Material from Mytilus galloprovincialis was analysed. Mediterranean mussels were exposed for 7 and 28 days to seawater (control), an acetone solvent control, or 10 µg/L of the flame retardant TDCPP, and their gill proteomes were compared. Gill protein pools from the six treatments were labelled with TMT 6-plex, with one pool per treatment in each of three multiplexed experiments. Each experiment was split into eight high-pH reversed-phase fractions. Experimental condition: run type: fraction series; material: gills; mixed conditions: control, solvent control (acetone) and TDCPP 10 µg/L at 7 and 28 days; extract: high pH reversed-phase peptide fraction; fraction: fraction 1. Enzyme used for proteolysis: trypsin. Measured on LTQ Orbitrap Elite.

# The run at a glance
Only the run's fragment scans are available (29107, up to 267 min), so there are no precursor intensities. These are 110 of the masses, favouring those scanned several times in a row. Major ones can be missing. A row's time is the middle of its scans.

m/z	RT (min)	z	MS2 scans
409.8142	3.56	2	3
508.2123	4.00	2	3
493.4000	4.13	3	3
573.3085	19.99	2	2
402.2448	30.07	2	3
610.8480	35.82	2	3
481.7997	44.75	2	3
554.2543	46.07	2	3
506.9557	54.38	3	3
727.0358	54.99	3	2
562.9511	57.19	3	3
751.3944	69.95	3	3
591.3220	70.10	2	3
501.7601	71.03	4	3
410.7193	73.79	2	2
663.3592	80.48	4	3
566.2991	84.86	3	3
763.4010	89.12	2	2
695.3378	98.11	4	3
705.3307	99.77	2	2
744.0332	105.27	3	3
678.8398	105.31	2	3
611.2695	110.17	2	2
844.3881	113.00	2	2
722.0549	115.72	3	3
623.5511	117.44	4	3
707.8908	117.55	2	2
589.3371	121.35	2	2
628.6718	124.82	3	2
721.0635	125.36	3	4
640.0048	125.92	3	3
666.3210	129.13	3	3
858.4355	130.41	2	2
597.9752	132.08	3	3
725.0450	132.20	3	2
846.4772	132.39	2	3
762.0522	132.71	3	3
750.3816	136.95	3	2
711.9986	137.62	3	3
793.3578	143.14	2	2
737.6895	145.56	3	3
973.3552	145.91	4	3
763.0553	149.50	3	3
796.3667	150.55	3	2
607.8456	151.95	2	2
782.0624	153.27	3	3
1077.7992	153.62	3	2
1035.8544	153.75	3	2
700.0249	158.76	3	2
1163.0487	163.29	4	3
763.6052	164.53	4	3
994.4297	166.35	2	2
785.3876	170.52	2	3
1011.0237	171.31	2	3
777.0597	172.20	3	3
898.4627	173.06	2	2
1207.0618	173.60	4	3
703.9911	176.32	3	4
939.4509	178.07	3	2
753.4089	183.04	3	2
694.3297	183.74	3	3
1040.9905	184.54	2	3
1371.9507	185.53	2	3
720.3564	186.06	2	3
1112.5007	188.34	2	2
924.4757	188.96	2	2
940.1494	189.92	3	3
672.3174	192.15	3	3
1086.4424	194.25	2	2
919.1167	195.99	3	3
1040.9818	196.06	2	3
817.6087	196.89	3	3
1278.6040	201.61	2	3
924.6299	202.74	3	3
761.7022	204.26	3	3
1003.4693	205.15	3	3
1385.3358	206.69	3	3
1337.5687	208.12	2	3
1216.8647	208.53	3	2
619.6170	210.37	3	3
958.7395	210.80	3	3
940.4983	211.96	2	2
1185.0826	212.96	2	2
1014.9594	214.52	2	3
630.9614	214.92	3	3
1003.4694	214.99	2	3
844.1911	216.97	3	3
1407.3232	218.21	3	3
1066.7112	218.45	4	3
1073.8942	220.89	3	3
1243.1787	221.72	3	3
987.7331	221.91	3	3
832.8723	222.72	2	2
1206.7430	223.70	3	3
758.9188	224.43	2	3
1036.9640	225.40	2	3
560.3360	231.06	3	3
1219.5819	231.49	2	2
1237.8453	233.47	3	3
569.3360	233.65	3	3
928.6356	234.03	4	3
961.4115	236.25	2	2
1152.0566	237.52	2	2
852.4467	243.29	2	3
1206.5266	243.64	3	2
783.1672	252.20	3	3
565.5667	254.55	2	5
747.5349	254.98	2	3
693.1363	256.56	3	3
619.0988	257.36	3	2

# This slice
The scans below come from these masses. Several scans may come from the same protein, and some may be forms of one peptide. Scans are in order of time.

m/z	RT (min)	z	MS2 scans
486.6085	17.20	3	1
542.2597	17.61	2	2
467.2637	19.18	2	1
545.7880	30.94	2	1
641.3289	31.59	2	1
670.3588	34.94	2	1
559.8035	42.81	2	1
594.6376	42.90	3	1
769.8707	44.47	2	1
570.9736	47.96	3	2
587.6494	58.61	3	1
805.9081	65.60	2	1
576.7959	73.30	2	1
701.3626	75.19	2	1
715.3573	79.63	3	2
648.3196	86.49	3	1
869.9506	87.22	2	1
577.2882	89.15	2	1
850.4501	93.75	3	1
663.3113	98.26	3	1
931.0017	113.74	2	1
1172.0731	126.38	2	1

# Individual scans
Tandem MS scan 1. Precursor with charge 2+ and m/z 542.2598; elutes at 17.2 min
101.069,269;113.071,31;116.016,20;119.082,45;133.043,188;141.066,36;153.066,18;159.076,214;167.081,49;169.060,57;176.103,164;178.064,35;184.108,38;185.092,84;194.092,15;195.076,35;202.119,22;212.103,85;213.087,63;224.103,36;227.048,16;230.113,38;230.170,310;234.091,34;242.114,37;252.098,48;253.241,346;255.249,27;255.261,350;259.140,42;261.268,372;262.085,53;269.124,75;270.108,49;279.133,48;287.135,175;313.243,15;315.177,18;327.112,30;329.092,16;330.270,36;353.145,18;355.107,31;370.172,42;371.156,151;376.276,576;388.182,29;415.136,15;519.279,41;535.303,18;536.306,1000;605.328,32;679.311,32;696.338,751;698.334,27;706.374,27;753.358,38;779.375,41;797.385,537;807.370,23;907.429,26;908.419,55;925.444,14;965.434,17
Candidates, best first:
  TGQTC(+57.02)C(+57.02)K(+229.16) (99%)
Fragment matches:
mz,ion
133.043,imm. C(cam)
141.066,b_2-H2O
159.076,b_2
202.119,internal QT-CO
212.103,internal QT-H2O
230.113,internal QT
230.170,intact tag
234.091,internal TC(+57.02)-CO
259.140,a_3
262.085,internal TC(+57.02)
269.124,b_3-H2O
270.108,b_3-NH3
287.135,b_3
370.172,b_4-H2O
371.156,b_4-NH3
376.276,y_1
388.182,b_4
519.279,y_2-NH3
536.306,y_2
679.311,y_3-NH3
696.338,y_3
779.375,y_4-H2O
797.385,y_4
907.429,y_5-H2O
908.419,y_5-NH3
925.444,y_5
965.434,y_6-NH3

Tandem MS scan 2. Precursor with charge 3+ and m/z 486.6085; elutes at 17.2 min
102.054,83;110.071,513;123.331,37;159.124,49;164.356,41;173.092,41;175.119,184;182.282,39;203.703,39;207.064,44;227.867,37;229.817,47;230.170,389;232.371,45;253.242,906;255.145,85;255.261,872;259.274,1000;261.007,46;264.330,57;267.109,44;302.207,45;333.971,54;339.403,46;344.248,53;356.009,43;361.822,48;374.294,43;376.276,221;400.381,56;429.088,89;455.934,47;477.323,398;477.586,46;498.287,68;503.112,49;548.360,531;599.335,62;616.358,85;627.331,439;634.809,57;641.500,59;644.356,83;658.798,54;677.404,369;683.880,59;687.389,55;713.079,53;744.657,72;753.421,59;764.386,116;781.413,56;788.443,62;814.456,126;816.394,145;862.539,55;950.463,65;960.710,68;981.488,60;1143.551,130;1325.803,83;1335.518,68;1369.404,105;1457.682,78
Candidates, best first:
  (+229.16)-REEHEATK(+229.16) (85%)
  something else (15%)
Fragment matches:
mz,ion
102.054,imm. E
110.071,imm. H
230.170,intact tag
376.276,y_1
477.323,y_2
498.287,b_2-NH3
548.360,y_3
616.358,a_3
627.331,b_3-NH3
644.356,b_3
677.404,y_4
753.421,a_4
764.386,b_4-NH3
781.413,b_4
814.456,y_5
981.488,b_6

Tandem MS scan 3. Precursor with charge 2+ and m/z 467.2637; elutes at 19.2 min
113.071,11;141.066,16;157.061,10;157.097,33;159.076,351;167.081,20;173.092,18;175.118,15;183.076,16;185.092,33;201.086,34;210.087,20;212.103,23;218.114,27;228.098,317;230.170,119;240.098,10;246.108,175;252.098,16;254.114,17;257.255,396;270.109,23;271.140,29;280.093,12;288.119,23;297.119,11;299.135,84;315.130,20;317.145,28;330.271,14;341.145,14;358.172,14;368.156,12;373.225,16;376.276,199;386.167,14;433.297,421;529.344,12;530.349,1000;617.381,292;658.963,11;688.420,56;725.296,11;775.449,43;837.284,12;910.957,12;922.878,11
Candidates, best first:
  SASASPGK(+229.16) (99%)
Fragment matches:
mz,ion
141.066,b_2-H2O
157.097,internal SP-CO
159.076,b_2
167.081,internal SP-H2O
185.092,internal SP
218.114,a_3
228.098,b_3-H2O
230.170,intact tag
246.108,b_3
299.135,b_4-H2O
317.145,b_4
376.276,y_1
386.167,b_5-H2O
433.297,y_2
530.349,y_3
617.381,y_4
688.420,y_5
775.449,y_6

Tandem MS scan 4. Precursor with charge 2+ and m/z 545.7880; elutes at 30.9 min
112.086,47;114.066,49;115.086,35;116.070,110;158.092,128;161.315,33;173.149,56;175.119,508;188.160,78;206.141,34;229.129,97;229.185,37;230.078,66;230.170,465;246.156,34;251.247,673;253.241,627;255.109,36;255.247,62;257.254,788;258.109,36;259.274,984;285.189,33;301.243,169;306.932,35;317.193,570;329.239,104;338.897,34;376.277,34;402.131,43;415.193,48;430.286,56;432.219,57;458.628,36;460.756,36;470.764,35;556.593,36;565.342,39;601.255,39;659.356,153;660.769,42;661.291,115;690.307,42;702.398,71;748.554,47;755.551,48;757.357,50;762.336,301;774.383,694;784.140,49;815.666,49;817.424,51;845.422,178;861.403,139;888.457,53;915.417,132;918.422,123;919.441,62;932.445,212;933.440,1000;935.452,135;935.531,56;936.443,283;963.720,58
Candidates, best first:
  (+229.16)-VTDNDAAR (98%)
Fragment matches:
mz,ion
112.086,imm. R-NH3
158.092,y_1-NH3
175.119,y_1
229.129,y_2-NH3
230.170,intact tag
246.156,y_2
258.109,internal DAA
301.243,a_1
317.193,y_3
329.239,b_1
415.193,y_4-NH3
430.286,b_2
432.219,y_4
659.356,b_4
661.291,y_6
757.357,b_5-NH3
762.336,y_7
774.383,b_5
817.424,a_6
845.422,b_6

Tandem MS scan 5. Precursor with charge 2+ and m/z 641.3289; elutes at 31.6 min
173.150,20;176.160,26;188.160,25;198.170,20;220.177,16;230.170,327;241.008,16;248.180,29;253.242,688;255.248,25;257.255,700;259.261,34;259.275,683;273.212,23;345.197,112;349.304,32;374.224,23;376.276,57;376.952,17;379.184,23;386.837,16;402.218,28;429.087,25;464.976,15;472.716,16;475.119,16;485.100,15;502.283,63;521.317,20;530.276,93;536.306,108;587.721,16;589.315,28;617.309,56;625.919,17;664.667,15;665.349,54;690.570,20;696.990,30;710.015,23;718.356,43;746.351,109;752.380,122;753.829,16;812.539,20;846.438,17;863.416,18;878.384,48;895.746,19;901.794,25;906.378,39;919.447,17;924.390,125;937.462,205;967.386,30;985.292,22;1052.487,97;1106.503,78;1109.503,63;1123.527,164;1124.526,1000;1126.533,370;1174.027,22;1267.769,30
Candidates, best first:
  (+229.16)-DGQSEC(+57.02)K(+229.16) (99%)
Fragment matches:
mz,ion
230.170,intact tag
345.197,b_1
374.224,a_2
376.276,y_1
402.218,b_2
502.283,a_3
530.276,b_3
536.306,y_2
589.315,a_4
617.309,b_4
665.349,y_3
718.356,a_5
746.351,b_5
752.380,y_4
863.416,y_5-NH3
878.384,a_6
906.378,b_6
919.447,y_6-H2O
937.462,y_6

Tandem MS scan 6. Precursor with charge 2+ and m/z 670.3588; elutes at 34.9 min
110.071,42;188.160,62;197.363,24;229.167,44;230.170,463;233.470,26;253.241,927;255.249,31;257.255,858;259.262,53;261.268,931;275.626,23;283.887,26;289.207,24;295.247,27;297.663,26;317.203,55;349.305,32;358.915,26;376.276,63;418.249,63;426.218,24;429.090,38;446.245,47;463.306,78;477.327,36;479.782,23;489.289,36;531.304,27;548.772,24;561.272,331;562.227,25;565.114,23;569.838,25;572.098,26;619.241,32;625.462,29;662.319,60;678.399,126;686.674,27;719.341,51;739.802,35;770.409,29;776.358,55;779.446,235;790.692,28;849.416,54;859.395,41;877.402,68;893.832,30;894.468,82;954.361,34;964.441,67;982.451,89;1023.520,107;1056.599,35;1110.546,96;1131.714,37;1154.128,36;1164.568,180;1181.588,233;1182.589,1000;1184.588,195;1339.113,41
Candidates, best first:
  (+229.16)-SEDTGGTSK(+229.16) (99%)
Fragment matches:
mz,ion
230.170,intact tag
289.207,a_1
317.203,b_1
376.276,y_1
418.249,a_2
446.245,b_2
463.306,y_2
561.272,b_3
662.319,b_4
678.399,y_5
719.341,b_5
776.358,b_6
779.446,y_6
849.416,a_7
859.395,b_7-H2O
877.402,b_7
894.468,y_7
964.441,b_8
1023.520,y_8

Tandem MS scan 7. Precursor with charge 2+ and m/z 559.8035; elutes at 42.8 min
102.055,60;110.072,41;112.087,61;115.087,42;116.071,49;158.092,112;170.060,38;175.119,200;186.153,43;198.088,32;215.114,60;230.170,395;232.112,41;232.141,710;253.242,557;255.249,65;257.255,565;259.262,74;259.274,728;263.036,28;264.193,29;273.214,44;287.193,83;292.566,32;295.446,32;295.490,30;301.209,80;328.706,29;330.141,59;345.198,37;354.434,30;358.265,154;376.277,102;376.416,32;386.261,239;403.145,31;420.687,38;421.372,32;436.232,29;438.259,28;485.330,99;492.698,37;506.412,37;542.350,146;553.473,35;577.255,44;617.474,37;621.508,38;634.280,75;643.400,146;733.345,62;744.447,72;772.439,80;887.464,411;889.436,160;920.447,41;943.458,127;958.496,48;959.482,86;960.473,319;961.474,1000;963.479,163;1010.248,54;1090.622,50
Candidates, best first:
  (+229.16)-GVVGTEN(+0.98)GR (99%)
Fragment matches:
mz,ion
102.055,imm. E
112.087,imm. R-NH3
158.092,y_1-NH3
175.119,y_1
215.114,y_2-NH3
230.170,intact tag
232.141,y_2
287.193,b_1
330.141,y_3-NH3
358.265,a_2
386.261,b_2
403.145,internal GTEN(+0.98)
485.330,b_3
542.350,b_4
577.255,y_5
634.280,y_6
643.400,b_5
733.345,y_7
744.447,a_6
772.439,b_6
887.464,b_7

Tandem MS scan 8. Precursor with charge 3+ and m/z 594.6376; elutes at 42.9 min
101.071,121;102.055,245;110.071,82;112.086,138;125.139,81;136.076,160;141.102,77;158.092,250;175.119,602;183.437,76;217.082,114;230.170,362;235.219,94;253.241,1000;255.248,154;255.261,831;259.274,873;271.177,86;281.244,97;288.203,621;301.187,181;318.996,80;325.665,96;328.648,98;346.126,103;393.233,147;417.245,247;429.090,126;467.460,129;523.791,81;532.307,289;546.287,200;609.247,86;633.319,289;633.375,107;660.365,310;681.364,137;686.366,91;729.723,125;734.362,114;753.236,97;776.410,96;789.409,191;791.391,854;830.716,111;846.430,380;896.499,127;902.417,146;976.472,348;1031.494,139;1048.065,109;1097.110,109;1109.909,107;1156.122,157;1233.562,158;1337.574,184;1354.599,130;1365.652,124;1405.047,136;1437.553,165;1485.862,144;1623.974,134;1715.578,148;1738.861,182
Candidates, best first:
  (+229.16)-YRQEGQGTSEELR (99%)
Fragment matches:
mz,ion
101.071,imm. Q
102.055,imm. E
112.086,imm. R-NH3
136.076,imm. Y
158.092,y_1-NH3
175.119,y_1
217.082,internal SE
230.170,intact tag
271.177,y_2-NH3
288.203,y_2
346.126,internal SEE
393.233,b_1
417.245,y_3
532.307,b_2-NH3
546.287,y_4
633.319,y_5
660.365,b_3-NH3
734.362,y_6
789.409,b_4-NH3
791.391,y_7
846.430,b_5-NH3
902.417,y_8-NH3
976.472,y_9
1233.562,y_11
1365.652,b_10

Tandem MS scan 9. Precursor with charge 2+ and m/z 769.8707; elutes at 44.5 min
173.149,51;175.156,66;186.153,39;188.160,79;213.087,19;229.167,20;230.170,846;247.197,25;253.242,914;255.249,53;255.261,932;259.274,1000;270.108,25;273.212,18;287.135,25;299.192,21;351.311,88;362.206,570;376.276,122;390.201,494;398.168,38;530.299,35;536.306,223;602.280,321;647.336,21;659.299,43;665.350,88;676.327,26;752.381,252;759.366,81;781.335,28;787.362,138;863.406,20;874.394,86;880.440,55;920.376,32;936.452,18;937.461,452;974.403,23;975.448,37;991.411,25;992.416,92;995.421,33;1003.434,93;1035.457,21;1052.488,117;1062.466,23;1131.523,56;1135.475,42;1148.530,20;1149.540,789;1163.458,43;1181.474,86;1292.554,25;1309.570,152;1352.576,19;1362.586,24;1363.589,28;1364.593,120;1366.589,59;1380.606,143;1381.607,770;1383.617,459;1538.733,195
Against scan 5, the neutral mass is about 257.08 Da heavier. Shared peaks include scan 5's y_1, y_2, y_3, y_4 and y_6. Shifted by that mass: scan 5's b_1 to 602.280 (b_3 here), b_2 to 659.299 (b_4 here), b_3 to 787.362 (b_5 here), b_4 to 874.394 (b_6 here), b_5 to 1003.434 (b_7 here).
Candidates, best first:
  (+229.16)-C(+57.02)PDGQSEC(+57.02)K(+229.16) (99%)
Fragment matches:
mz,ion
230.170,intact tag
270.108,internal PDG
362.206,a_1
376.276,y_1
390.201,b_1
398.168,internal PDGQ
536.306,y_2
602.280,b_3
647.336,y_3-H2O
659.299,b_4
665.350,y_3
752.381,y_4
759.366,a_5
787.362,b_5
863.406,y_5-NH3
874.394,b_6
880.440,y_5
937.461,y_6
1003.434,b_7
1035.457,y_7-NH3
1052.488,y_7
1131.523,y_8-H2O
1135.475,a_8
1149.540,y_8
1163.458,b_8
1538.733,precursor

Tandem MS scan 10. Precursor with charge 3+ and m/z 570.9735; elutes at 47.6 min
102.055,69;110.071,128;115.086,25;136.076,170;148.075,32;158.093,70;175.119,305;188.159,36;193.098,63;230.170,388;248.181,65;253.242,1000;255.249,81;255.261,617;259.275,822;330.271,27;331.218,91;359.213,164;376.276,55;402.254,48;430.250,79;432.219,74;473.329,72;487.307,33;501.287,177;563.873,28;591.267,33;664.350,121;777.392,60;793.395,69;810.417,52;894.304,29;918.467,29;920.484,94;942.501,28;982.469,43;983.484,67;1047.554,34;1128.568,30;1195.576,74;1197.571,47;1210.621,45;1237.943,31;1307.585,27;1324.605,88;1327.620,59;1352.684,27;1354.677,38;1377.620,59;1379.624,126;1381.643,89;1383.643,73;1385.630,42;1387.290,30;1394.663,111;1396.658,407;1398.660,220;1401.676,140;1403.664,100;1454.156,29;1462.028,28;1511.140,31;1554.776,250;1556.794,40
Candidates, best first:
  (+229.16)-EAAYEK(+229.16)EQER (99%)
Fragment matches:
mz,ion
102.055,imm. E
136.076,imm. Y
158.093,y_1-NH3
175.119,y_1
230.170,intact tag
331.218,a_1
359.213,b_1
402.254,a_2
430.250,b_2
432.219,y_3
501.287,b_3
664.350,b_4
793.395,b_5
1047.554,y_6
1210.621,y_7

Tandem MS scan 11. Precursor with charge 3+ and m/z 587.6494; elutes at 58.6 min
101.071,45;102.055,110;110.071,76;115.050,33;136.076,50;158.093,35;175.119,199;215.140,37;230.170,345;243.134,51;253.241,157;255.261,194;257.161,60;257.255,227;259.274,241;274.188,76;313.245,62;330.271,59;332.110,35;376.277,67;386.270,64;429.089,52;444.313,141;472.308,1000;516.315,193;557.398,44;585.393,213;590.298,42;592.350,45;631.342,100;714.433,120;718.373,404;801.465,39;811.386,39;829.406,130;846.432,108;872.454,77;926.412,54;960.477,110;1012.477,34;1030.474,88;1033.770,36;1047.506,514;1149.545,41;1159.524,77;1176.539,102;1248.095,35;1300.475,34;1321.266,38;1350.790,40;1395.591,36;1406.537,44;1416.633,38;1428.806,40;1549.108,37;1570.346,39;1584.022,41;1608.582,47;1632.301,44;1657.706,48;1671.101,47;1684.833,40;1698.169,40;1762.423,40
Candidates, best first:
  NK(+229.16)LESNQSDEIVR (99%)
Fragment matches:
mz,ion
101.071,imm. Q
102.055,imm. E
158.093,y_1-NH3
175.119,y_1
215.140,internal LE-CO
230.170,intact tag
243.134,internal LE
257.161,y_2-NH3
274.188,y_2
332.110,internal SDE
444.313,a_2
472.308,b_2
516.315,y_4
557.398,a_3
585.393,b_3
631.342,y_5
714.433,b_4
718.373,y_6
801.465,b_5
829.406,y_7-NH3
846.432,y_7
960.477,y_8
1030.474,y_9-NH3
1047.506,y_9
1159.524,y_10-NH3
1176.539,y_10

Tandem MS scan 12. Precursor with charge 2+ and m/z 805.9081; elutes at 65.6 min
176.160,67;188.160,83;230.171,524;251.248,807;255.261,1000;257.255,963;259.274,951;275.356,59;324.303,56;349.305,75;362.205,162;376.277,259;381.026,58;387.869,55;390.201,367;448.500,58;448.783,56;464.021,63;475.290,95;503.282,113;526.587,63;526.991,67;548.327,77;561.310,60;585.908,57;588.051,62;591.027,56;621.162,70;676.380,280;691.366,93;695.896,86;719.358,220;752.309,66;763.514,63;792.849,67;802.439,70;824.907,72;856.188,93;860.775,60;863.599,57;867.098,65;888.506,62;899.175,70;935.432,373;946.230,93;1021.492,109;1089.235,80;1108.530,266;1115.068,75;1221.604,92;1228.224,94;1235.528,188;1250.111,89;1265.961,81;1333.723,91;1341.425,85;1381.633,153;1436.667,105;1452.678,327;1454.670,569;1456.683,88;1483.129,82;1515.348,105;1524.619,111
Candidates, best first:
  (+229.16)-C(+57.02)ISETDQGDK(+229.16) (99%)
Fragment matches:
mz,ion
230.171,intact tag
362.205,a_1
376.277,y_1
390.201,b_1
475.290,a_2
503.282,b_2
548.327,y_3
676.380,y_4
691.366,a_4
719.358,b_4
935.432,b_6
1021.492,y_7
1108.530,y_8
1221.604,y_9
1235.528,b_9

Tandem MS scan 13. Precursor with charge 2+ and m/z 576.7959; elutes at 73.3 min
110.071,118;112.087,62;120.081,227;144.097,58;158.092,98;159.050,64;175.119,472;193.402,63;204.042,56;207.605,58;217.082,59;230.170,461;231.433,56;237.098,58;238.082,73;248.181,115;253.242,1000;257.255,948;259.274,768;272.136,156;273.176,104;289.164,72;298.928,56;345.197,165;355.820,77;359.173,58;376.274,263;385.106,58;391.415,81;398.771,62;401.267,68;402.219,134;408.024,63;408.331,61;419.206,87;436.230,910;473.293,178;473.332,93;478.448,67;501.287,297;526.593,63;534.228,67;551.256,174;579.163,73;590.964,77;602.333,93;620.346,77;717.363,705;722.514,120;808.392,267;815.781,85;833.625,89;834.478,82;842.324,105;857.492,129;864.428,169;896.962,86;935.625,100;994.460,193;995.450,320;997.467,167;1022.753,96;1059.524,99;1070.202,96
Candidates, best first:
  (+229.16)-DGVTN(+0.98)FNR (99%)
Fragment matches:
mz,ion
112.087,imm. R-NH3
120.081,imm. F
158.092,y_1-NH3
175.119,y_1
230.170,intact tag
272.136,y_2-NH3
289.164,y_2
345.197,b_1
402.219,b_2
419.206,y_3-NH3
436.230,y_3
473.293,a_3
501.287,b_3
534.228,y_4-NH3
551.256,y_4
602.333,b_4
717.363,b_5
808.392,y_7
864.428,b_6

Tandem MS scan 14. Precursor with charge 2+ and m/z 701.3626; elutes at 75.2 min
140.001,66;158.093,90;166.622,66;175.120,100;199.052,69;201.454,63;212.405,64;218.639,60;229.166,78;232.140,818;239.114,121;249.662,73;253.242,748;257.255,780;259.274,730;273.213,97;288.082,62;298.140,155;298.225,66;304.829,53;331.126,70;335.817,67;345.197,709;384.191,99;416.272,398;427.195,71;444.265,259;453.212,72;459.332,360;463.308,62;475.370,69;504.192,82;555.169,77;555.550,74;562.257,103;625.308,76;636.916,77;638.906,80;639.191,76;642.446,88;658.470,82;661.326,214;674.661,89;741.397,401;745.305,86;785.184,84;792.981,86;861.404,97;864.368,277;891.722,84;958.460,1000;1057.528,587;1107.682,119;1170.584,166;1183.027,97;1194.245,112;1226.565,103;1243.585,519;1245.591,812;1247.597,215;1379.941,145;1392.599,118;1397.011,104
Candidates, best first:
  (+229.16)-DVPAEVTGGDGR (99%)
Fragment matches:
mz,ion
158.093,y_1-NH3
175.120,y_1
232.140,y_2
298.140,internal PAE
331.126,internal TGGD
345.197,b_1
416.272,a_2
444.265,b_2
562.257,y_6
661.326,y_7
741.397,b_5
861.404,y_9
958.460,y_10
1057.528,y_11
1170.584,b_10

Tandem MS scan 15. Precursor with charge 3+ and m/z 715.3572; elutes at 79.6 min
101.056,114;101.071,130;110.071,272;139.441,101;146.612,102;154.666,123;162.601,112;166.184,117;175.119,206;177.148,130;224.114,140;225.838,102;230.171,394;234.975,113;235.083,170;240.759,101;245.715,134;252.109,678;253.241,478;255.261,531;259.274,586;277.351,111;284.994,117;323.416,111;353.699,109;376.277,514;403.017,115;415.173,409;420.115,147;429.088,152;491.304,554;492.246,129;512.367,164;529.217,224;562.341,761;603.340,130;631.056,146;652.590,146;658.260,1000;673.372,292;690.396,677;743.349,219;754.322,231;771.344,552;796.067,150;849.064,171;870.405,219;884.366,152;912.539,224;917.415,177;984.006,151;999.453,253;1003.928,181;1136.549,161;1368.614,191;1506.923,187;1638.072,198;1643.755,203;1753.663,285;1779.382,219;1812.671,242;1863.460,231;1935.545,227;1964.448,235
Candidates, best first:
  NHYNEIVENNNLQADK(+229.16) (99%)
Fragment matches:
mz,ion
101.071,imm. Q
110.071,imm. H
224.114,a_2
230.171,intact tag
235.083,b_2-NH3
252.109,b_2
376.277,y_1
415.173,b_3
491.304,y_2
529.217,b_4
562.341,y_3
658.260,b_5
673.372,y_4-NH3
690.396,y_4
743.349,a_6
754.322,b_6-NH3
771.344,b_6
870.405,b_7
999.453,b_8

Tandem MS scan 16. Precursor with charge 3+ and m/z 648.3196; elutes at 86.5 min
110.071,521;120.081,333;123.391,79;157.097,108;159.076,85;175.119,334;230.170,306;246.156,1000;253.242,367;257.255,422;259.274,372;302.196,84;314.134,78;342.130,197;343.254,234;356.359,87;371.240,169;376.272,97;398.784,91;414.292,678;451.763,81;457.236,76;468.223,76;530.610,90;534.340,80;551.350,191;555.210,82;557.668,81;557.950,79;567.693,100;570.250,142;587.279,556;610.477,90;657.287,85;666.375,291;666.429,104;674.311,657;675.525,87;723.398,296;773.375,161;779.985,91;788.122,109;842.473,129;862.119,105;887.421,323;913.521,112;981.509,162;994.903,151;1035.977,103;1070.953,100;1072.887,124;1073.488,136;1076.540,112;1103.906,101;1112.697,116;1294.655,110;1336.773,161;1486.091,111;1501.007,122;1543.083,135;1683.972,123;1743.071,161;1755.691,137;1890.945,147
Candidates, best first:
  (+229.16)-IAHDGFGENVSPEDAR (99%)
Fragment matches:
mz,ion
110.071,imm. H
120.081,imm. F
175.119,y_1
230.170,intact tag
246.156,y_2
314.134,internal SPE
342.130,internal PED
343.254,b_1
414.292,b_2
551.350,b_3
570.250,y_5-NH3
587.279,y_5
657.287,y_6-NH3
666.375,b_4
674.311,y_6
723.398,b_5
773.375,y_7
887.421,y_8
1073.488,y_10

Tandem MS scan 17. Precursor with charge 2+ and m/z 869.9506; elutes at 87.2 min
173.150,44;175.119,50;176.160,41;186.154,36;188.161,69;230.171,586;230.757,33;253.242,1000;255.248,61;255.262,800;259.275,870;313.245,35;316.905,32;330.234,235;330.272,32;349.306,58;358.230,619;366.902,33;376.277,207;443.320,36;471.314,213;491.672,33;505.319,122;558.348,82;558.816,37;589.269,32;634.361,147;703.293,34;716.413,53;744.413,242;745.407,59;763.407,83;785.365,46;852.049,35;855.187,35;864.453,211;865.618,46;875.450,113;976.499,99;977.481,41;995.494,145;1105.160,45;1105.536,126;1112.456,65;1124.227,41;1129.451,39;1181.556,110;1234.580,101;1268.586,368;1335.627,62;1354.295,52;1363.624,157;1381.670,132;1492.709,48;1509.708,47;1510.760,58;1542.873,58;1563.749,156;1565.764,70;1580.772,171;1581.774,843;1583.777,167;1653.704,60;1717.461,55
Candidates, best first:
  (+229.16)-QISGEMTEEEK(+229.16) (99%)
Fragment matches:
mz,ion
230.171,intact tag
330.234,a_1
358.230,b_1
376.277,y_1
443.320,a_2
471.314,b_2
505.319,y_2
558.348,b_3
634.361,y_3
716.413,a_5
744.413,b_5
763.407,y_4
864.453,y_5
875.450,b_6
976.499,b_7
977.481,y_6-H2O
995.494,y_6
1105.536,b_8
1181.556,y_8
1234.580,b_9
1268.586,y_9
1335.627,a_10
1363.624,b_10
1381.670,y_10

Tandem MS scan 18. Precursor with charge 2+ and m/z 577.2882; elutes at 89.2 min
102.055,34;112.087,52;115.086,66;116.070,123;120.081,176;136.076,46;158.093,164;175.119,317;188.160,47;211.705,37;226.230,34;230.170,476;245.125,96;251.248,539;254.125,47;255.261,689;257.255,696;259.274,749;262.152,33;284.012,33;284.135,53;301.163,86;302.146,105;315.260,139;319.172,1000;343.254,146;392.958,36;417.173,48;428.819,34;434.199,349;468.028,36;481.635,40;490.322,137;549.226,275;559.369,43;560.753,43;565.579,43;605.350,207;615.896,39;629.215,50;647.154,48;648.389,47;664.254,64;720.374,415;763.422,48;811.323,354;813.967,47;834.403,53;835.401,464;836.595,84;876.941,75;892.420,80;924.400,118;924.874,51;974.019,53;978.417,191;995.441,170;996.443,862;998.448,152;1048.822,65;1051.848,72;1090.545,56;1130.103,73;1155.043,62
Candidates, best first:
  (+229.16)-IFDDDGSR (99%)
Fragment matches:
mz,ion
112.087,imm. R-NH3
120.081,imm. F
158.093,y_1-NH3
175.119,y_1
230.170,intact tag
245.125,y_2-NH3
262.152,y_2
301.163,y_3-H2O
302.146,y_3-NH3
315.260,a_1
319.172,y_3
343.254,b_1
417.173,y_4-NH3
434.199,y_4
490.322,b_2
549.226,y_5
605.350,b_3
664.254,y_6
720.374,b_4
811.323,y_7
835.401,b_5
892.420,b_6

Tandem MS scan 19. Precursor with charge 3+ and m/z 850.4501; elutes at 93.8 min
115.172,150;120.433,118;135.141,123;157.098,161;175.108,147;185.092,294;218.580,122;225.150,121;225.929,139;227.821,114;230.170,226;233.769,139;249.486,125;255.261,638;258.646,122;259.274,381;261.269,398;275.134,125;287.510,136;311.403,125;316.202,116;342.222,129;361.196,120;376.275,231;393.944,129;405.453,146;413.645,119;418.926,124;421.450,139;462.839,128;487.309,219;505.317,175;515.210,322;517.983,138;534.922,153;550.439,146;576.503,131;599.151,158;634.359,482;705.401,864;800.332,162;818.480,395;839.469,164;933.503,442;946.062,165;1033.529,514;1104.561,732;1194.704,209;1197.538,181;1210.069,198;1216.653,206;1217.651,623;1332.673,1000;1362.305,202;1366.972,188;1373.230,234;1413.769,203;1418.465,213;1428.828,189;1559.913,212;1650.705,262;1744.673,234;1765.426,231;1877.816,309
Candidates, best first:
  TTTEEK(+229.16)NALPSSQDIAEEK(+229.16) (99%)
Fragment matches:
mz,ion
175.108,a_2
185.092,b_2-H2O
230.170,intact tag
376.275,y_1
487.309,y_2-H2O
505.317,y_2
515.210,internal PSSQD
634.359,y_3
705.401,y_4
818.480,y_5
933.503,y_6
1033.529,b_7
1104.561,b_8
1217.651,b_9
1332.673,y_10

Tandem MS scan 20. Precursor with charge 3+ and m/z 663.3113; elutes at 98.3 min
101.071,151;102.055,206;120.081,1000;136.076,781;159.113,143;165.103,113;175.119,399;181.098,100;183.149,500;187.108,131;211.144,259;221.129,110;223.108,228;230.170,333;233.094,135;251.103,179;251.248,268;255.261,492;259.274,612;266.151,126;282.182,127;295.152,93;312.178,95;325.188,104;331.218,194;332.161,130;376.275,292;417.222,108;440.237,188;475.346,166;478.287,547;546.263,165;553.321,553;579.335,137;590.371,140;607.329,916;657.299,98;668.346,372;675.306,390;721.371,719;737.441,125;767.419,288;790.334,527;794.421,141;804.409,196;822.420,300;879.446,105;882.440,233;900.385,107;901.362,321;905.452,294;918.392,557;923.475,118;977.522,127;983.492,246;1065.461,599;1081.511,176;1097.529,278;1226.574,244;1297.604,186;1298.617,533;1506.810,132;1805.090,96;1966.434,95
Candidates, best first:
  (+229.16)-TFENTTFQDEENQR (99%)
Fragment matches:
mz,ion
101.071,imm. Q
102.055,imm. E
120.081,imm. F
175.119,y_1
230.170,intact tag
331.218,b_1
417.222,y_3
478.287,b_2
546.263,y_4
579.335,a_3
607.329,b_3
675.306,y_5
721.371,b_4
790.334,y_6
794.421,a_5
804.409,b_5-H2O
822.420,b_5
900.385,y_7-H2O
901.362,y_7-NH3
905.452,b_6-H2O
918.392,y_7
923.475,b_6
1065.461,y_8

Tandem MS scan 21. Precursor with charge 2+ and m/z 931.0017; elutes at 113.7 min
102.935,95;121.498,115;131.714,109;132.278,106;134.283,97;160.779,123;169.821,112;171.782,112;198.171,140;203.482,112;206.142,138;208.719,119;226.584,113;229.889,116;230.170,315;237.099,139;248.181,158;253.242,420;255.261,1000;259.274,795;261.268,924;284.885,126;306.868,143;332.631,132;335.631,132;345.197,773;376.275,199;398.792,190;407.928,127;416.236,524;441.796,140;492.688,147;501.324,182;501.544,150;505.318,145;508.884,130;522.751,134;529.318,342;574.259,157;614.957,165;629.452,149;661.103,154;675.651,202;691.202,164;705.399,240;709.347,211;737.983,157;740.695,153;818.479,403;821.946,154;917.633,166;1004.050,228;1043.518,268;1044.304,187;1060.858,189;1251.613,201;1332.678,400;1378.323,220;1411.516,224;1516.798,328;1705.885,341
Compared with scan 19, this peptide measures about 688.34 Da lighter. The peaks in common include that scan's y_1, y_2, y_4, y_5 and y_10. Shifted by that mass: scan 19's b_7 to 345.197 (b_1 here), b_9 to 529.318 (b_3 here).
Candidates, best first:
  (+229.16)-N(+0.98)ALPSSQDIAEEK(+229.16) (99%)
Fragment matches:
mz,ion
230.170,intact tag
345.197,b_1
376.275,y_1
416.236,b_2
501.324,a_3
505.318,y_2
529.318,b_3
705.399,y_4
818.479,y_5
1043.518,b_8
1332.678,y_10
1516.798,y_12

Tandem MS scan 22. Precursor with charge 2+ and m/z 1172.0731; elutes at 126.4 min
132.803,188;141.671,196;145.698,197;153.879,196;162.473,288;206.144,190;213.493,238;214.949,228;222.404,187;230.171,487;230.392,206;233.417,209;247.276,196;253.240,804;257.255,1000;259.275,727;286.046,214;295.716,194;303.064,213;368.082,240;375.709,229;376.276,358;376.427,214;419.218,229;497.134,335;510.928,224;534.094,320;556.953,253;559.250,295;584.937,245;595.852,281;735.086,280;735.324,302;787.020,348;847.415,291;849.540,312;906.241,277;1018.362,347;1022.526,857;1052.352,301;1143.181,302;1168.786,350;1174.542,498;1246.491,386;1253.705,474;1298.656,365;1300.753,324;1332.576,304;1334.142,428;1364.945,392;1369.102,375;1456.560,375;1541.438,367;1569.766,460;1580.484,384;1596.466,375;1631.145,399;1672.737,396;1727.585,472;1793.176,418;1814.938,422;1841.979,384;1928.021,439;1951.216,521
Candidates, best first:
  (+229.16)-EGEASAGDVEFPEEGYAK(+229.16) (90%)
Fragment matches:
mz,ion
230.171,intact tag
376.276,y_1
1174.542,b_10
1298.656,y_9
1569.766,y_12

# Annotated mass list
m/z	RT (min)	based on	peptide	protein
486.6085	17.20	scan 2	(+229.16)-REEHEATK(+229.16)	Cilia- and flagella-associated protein 45 (A0A8B6EZW6)
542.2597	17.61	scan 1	TGQTC(+57.02)C(+57.02)K(+229.16)	Granulins domain-containing protein (A0A8B6EV71)
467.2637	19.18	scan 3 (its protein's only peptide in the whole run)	SASASPGK(+229.16)	DUF5641 domain-containing protein (A0A8B6CWU1) (rests on one peptide)
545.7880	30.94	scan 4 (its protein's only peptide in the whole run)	(+229.16)-VTDNDAAR	DUF1772 domain-containing protein (A0A8B6G0D4) (rests on one peptide)
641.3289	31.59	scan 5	(+229.16)-DGQSEC(+57.02)K(+229.16)	Granulins domain-containing protein (A0A8B6EV71)
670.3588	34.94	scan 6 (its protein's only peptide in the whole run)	(+229.16)-SEDTGGTSK(+229.16)	Ubiquitin-like domain-containing protein (A0A8B6D7V7) (rests on one peptide)
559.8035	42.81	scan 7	(+229.16)-GVVGTEN(+0.98)GR	Transglutaminase-like domain-containing protein (A0A8B6H439)
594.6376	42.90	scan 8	(+229.16)-YRQEGQGTSEELR	Protein CWC15 (A0A8B6DKK5)
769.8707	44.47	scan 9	(+229.16)-C(+57.02)PDGQSEC(+57.02)K(+229.16)	Granulins domain-containing protein (A0A8B6EV71)
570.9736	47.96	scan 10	(+229.16)-EAAYEK(+229.16)EQER	Cilia- and flagella-associated protein 45 (A0A8B6EZW6)
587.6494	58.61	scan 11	NK(+229.16)LESNQSDEIVR	LIM zinc-binding domain-containing protein (A0A8B6GV25)
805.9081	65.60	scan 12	(+229.16)-C(+57.02)ISETDQGDK(+229.16)	Transglutaminase-like domain-containing protein (A0A8B6H439)
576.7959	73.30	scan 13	(+229.16)-DGVTN(+0.98)FNR	Thymosin beta (A0A8B6DFA7)
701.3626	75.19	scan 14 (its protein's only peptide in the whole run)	(+229.16)-DVPAEVTGGDGR	WAS protein family homolog 1 (A0A8B6G595) (rests on one peptide)
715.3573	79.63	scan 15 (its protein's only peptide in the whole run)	NHYNEIVENNNLQADK(+229.16)	HMG box domain-containing protein (A0A8B6ENN9) (rests on one peptide)
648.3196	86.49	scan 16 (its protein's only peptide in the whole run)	(+229.16)-IAHDGFGENVSPEDAR	VWFA domain-containing protein (A0A8B6GEK1) (rests on one peptide)
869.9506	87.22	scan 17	(+229.16)-QISGEMTEEEK(+229.16)	Cilia- and flagella-associated protein 45 (A0A8B6EZW6)
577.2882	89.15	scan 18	(+229.16)-IFDDDGSR	EF-hand domain-containing protein (A0A3R5Q145)
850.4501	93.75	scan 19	TTTEEK(+229.16)NALPSSQDIAEEK(+229.16)	Thymosin beta (A0A8B6DFA7)
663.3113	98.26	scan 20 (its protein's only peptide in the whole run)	(+229.16)-TFENTTFQDEENQR	SEA domain-containing protein (A0A8B6GMY8) (rests on one peptide)
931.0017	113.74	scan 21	(+229.16)-N(+0.98)ALPSSQDIAEEK(+229.16)	Thymosin beta (A0A8B6DFA7)
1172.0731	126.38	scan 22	(+229.16)-EGEASAGDVEFPEEGYAK(+229.16)	LIM zinc-binding domain-containing protein (A0A8B6GV25)

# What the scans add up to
- Scans 1, 5 and 9: 3 peptides of Granulins domain-containing protein (MGAL_10B073416, A0A8B6EV71). These scans cover residues 294-309 of its 1026 residues.
- Scans 2, 10 and 17: 3 peptides of Cilia- and flagella-associated protein 45 (MGAL_10B036346, A0A8B6EZW6). These scans cover residues 226-236, 361-370 and 472-479 of its 560 residues.
- Scans 7 and 12: 2 peptides of Transglutaminase-like domain-containing protein (MGAL_10B086807, A0A8B6H439). These scans cover residues 256-264 and 424-433 of its 1306 residues.
- Scans 11 and 22: 2 peptides of LIM zinc-binding domain-containing protein (MGAL_10B005440, A0A8B6GV25). These scans cover residues 45-57 and 453-470 of its 700 residues.
- Scans 13, 19 and 21: 3 peptides of Thymosin beta (MGAL_10B004180, A0A8B6DFA7). These scans cover residues 206-213 and 219-237 of its 240 residues.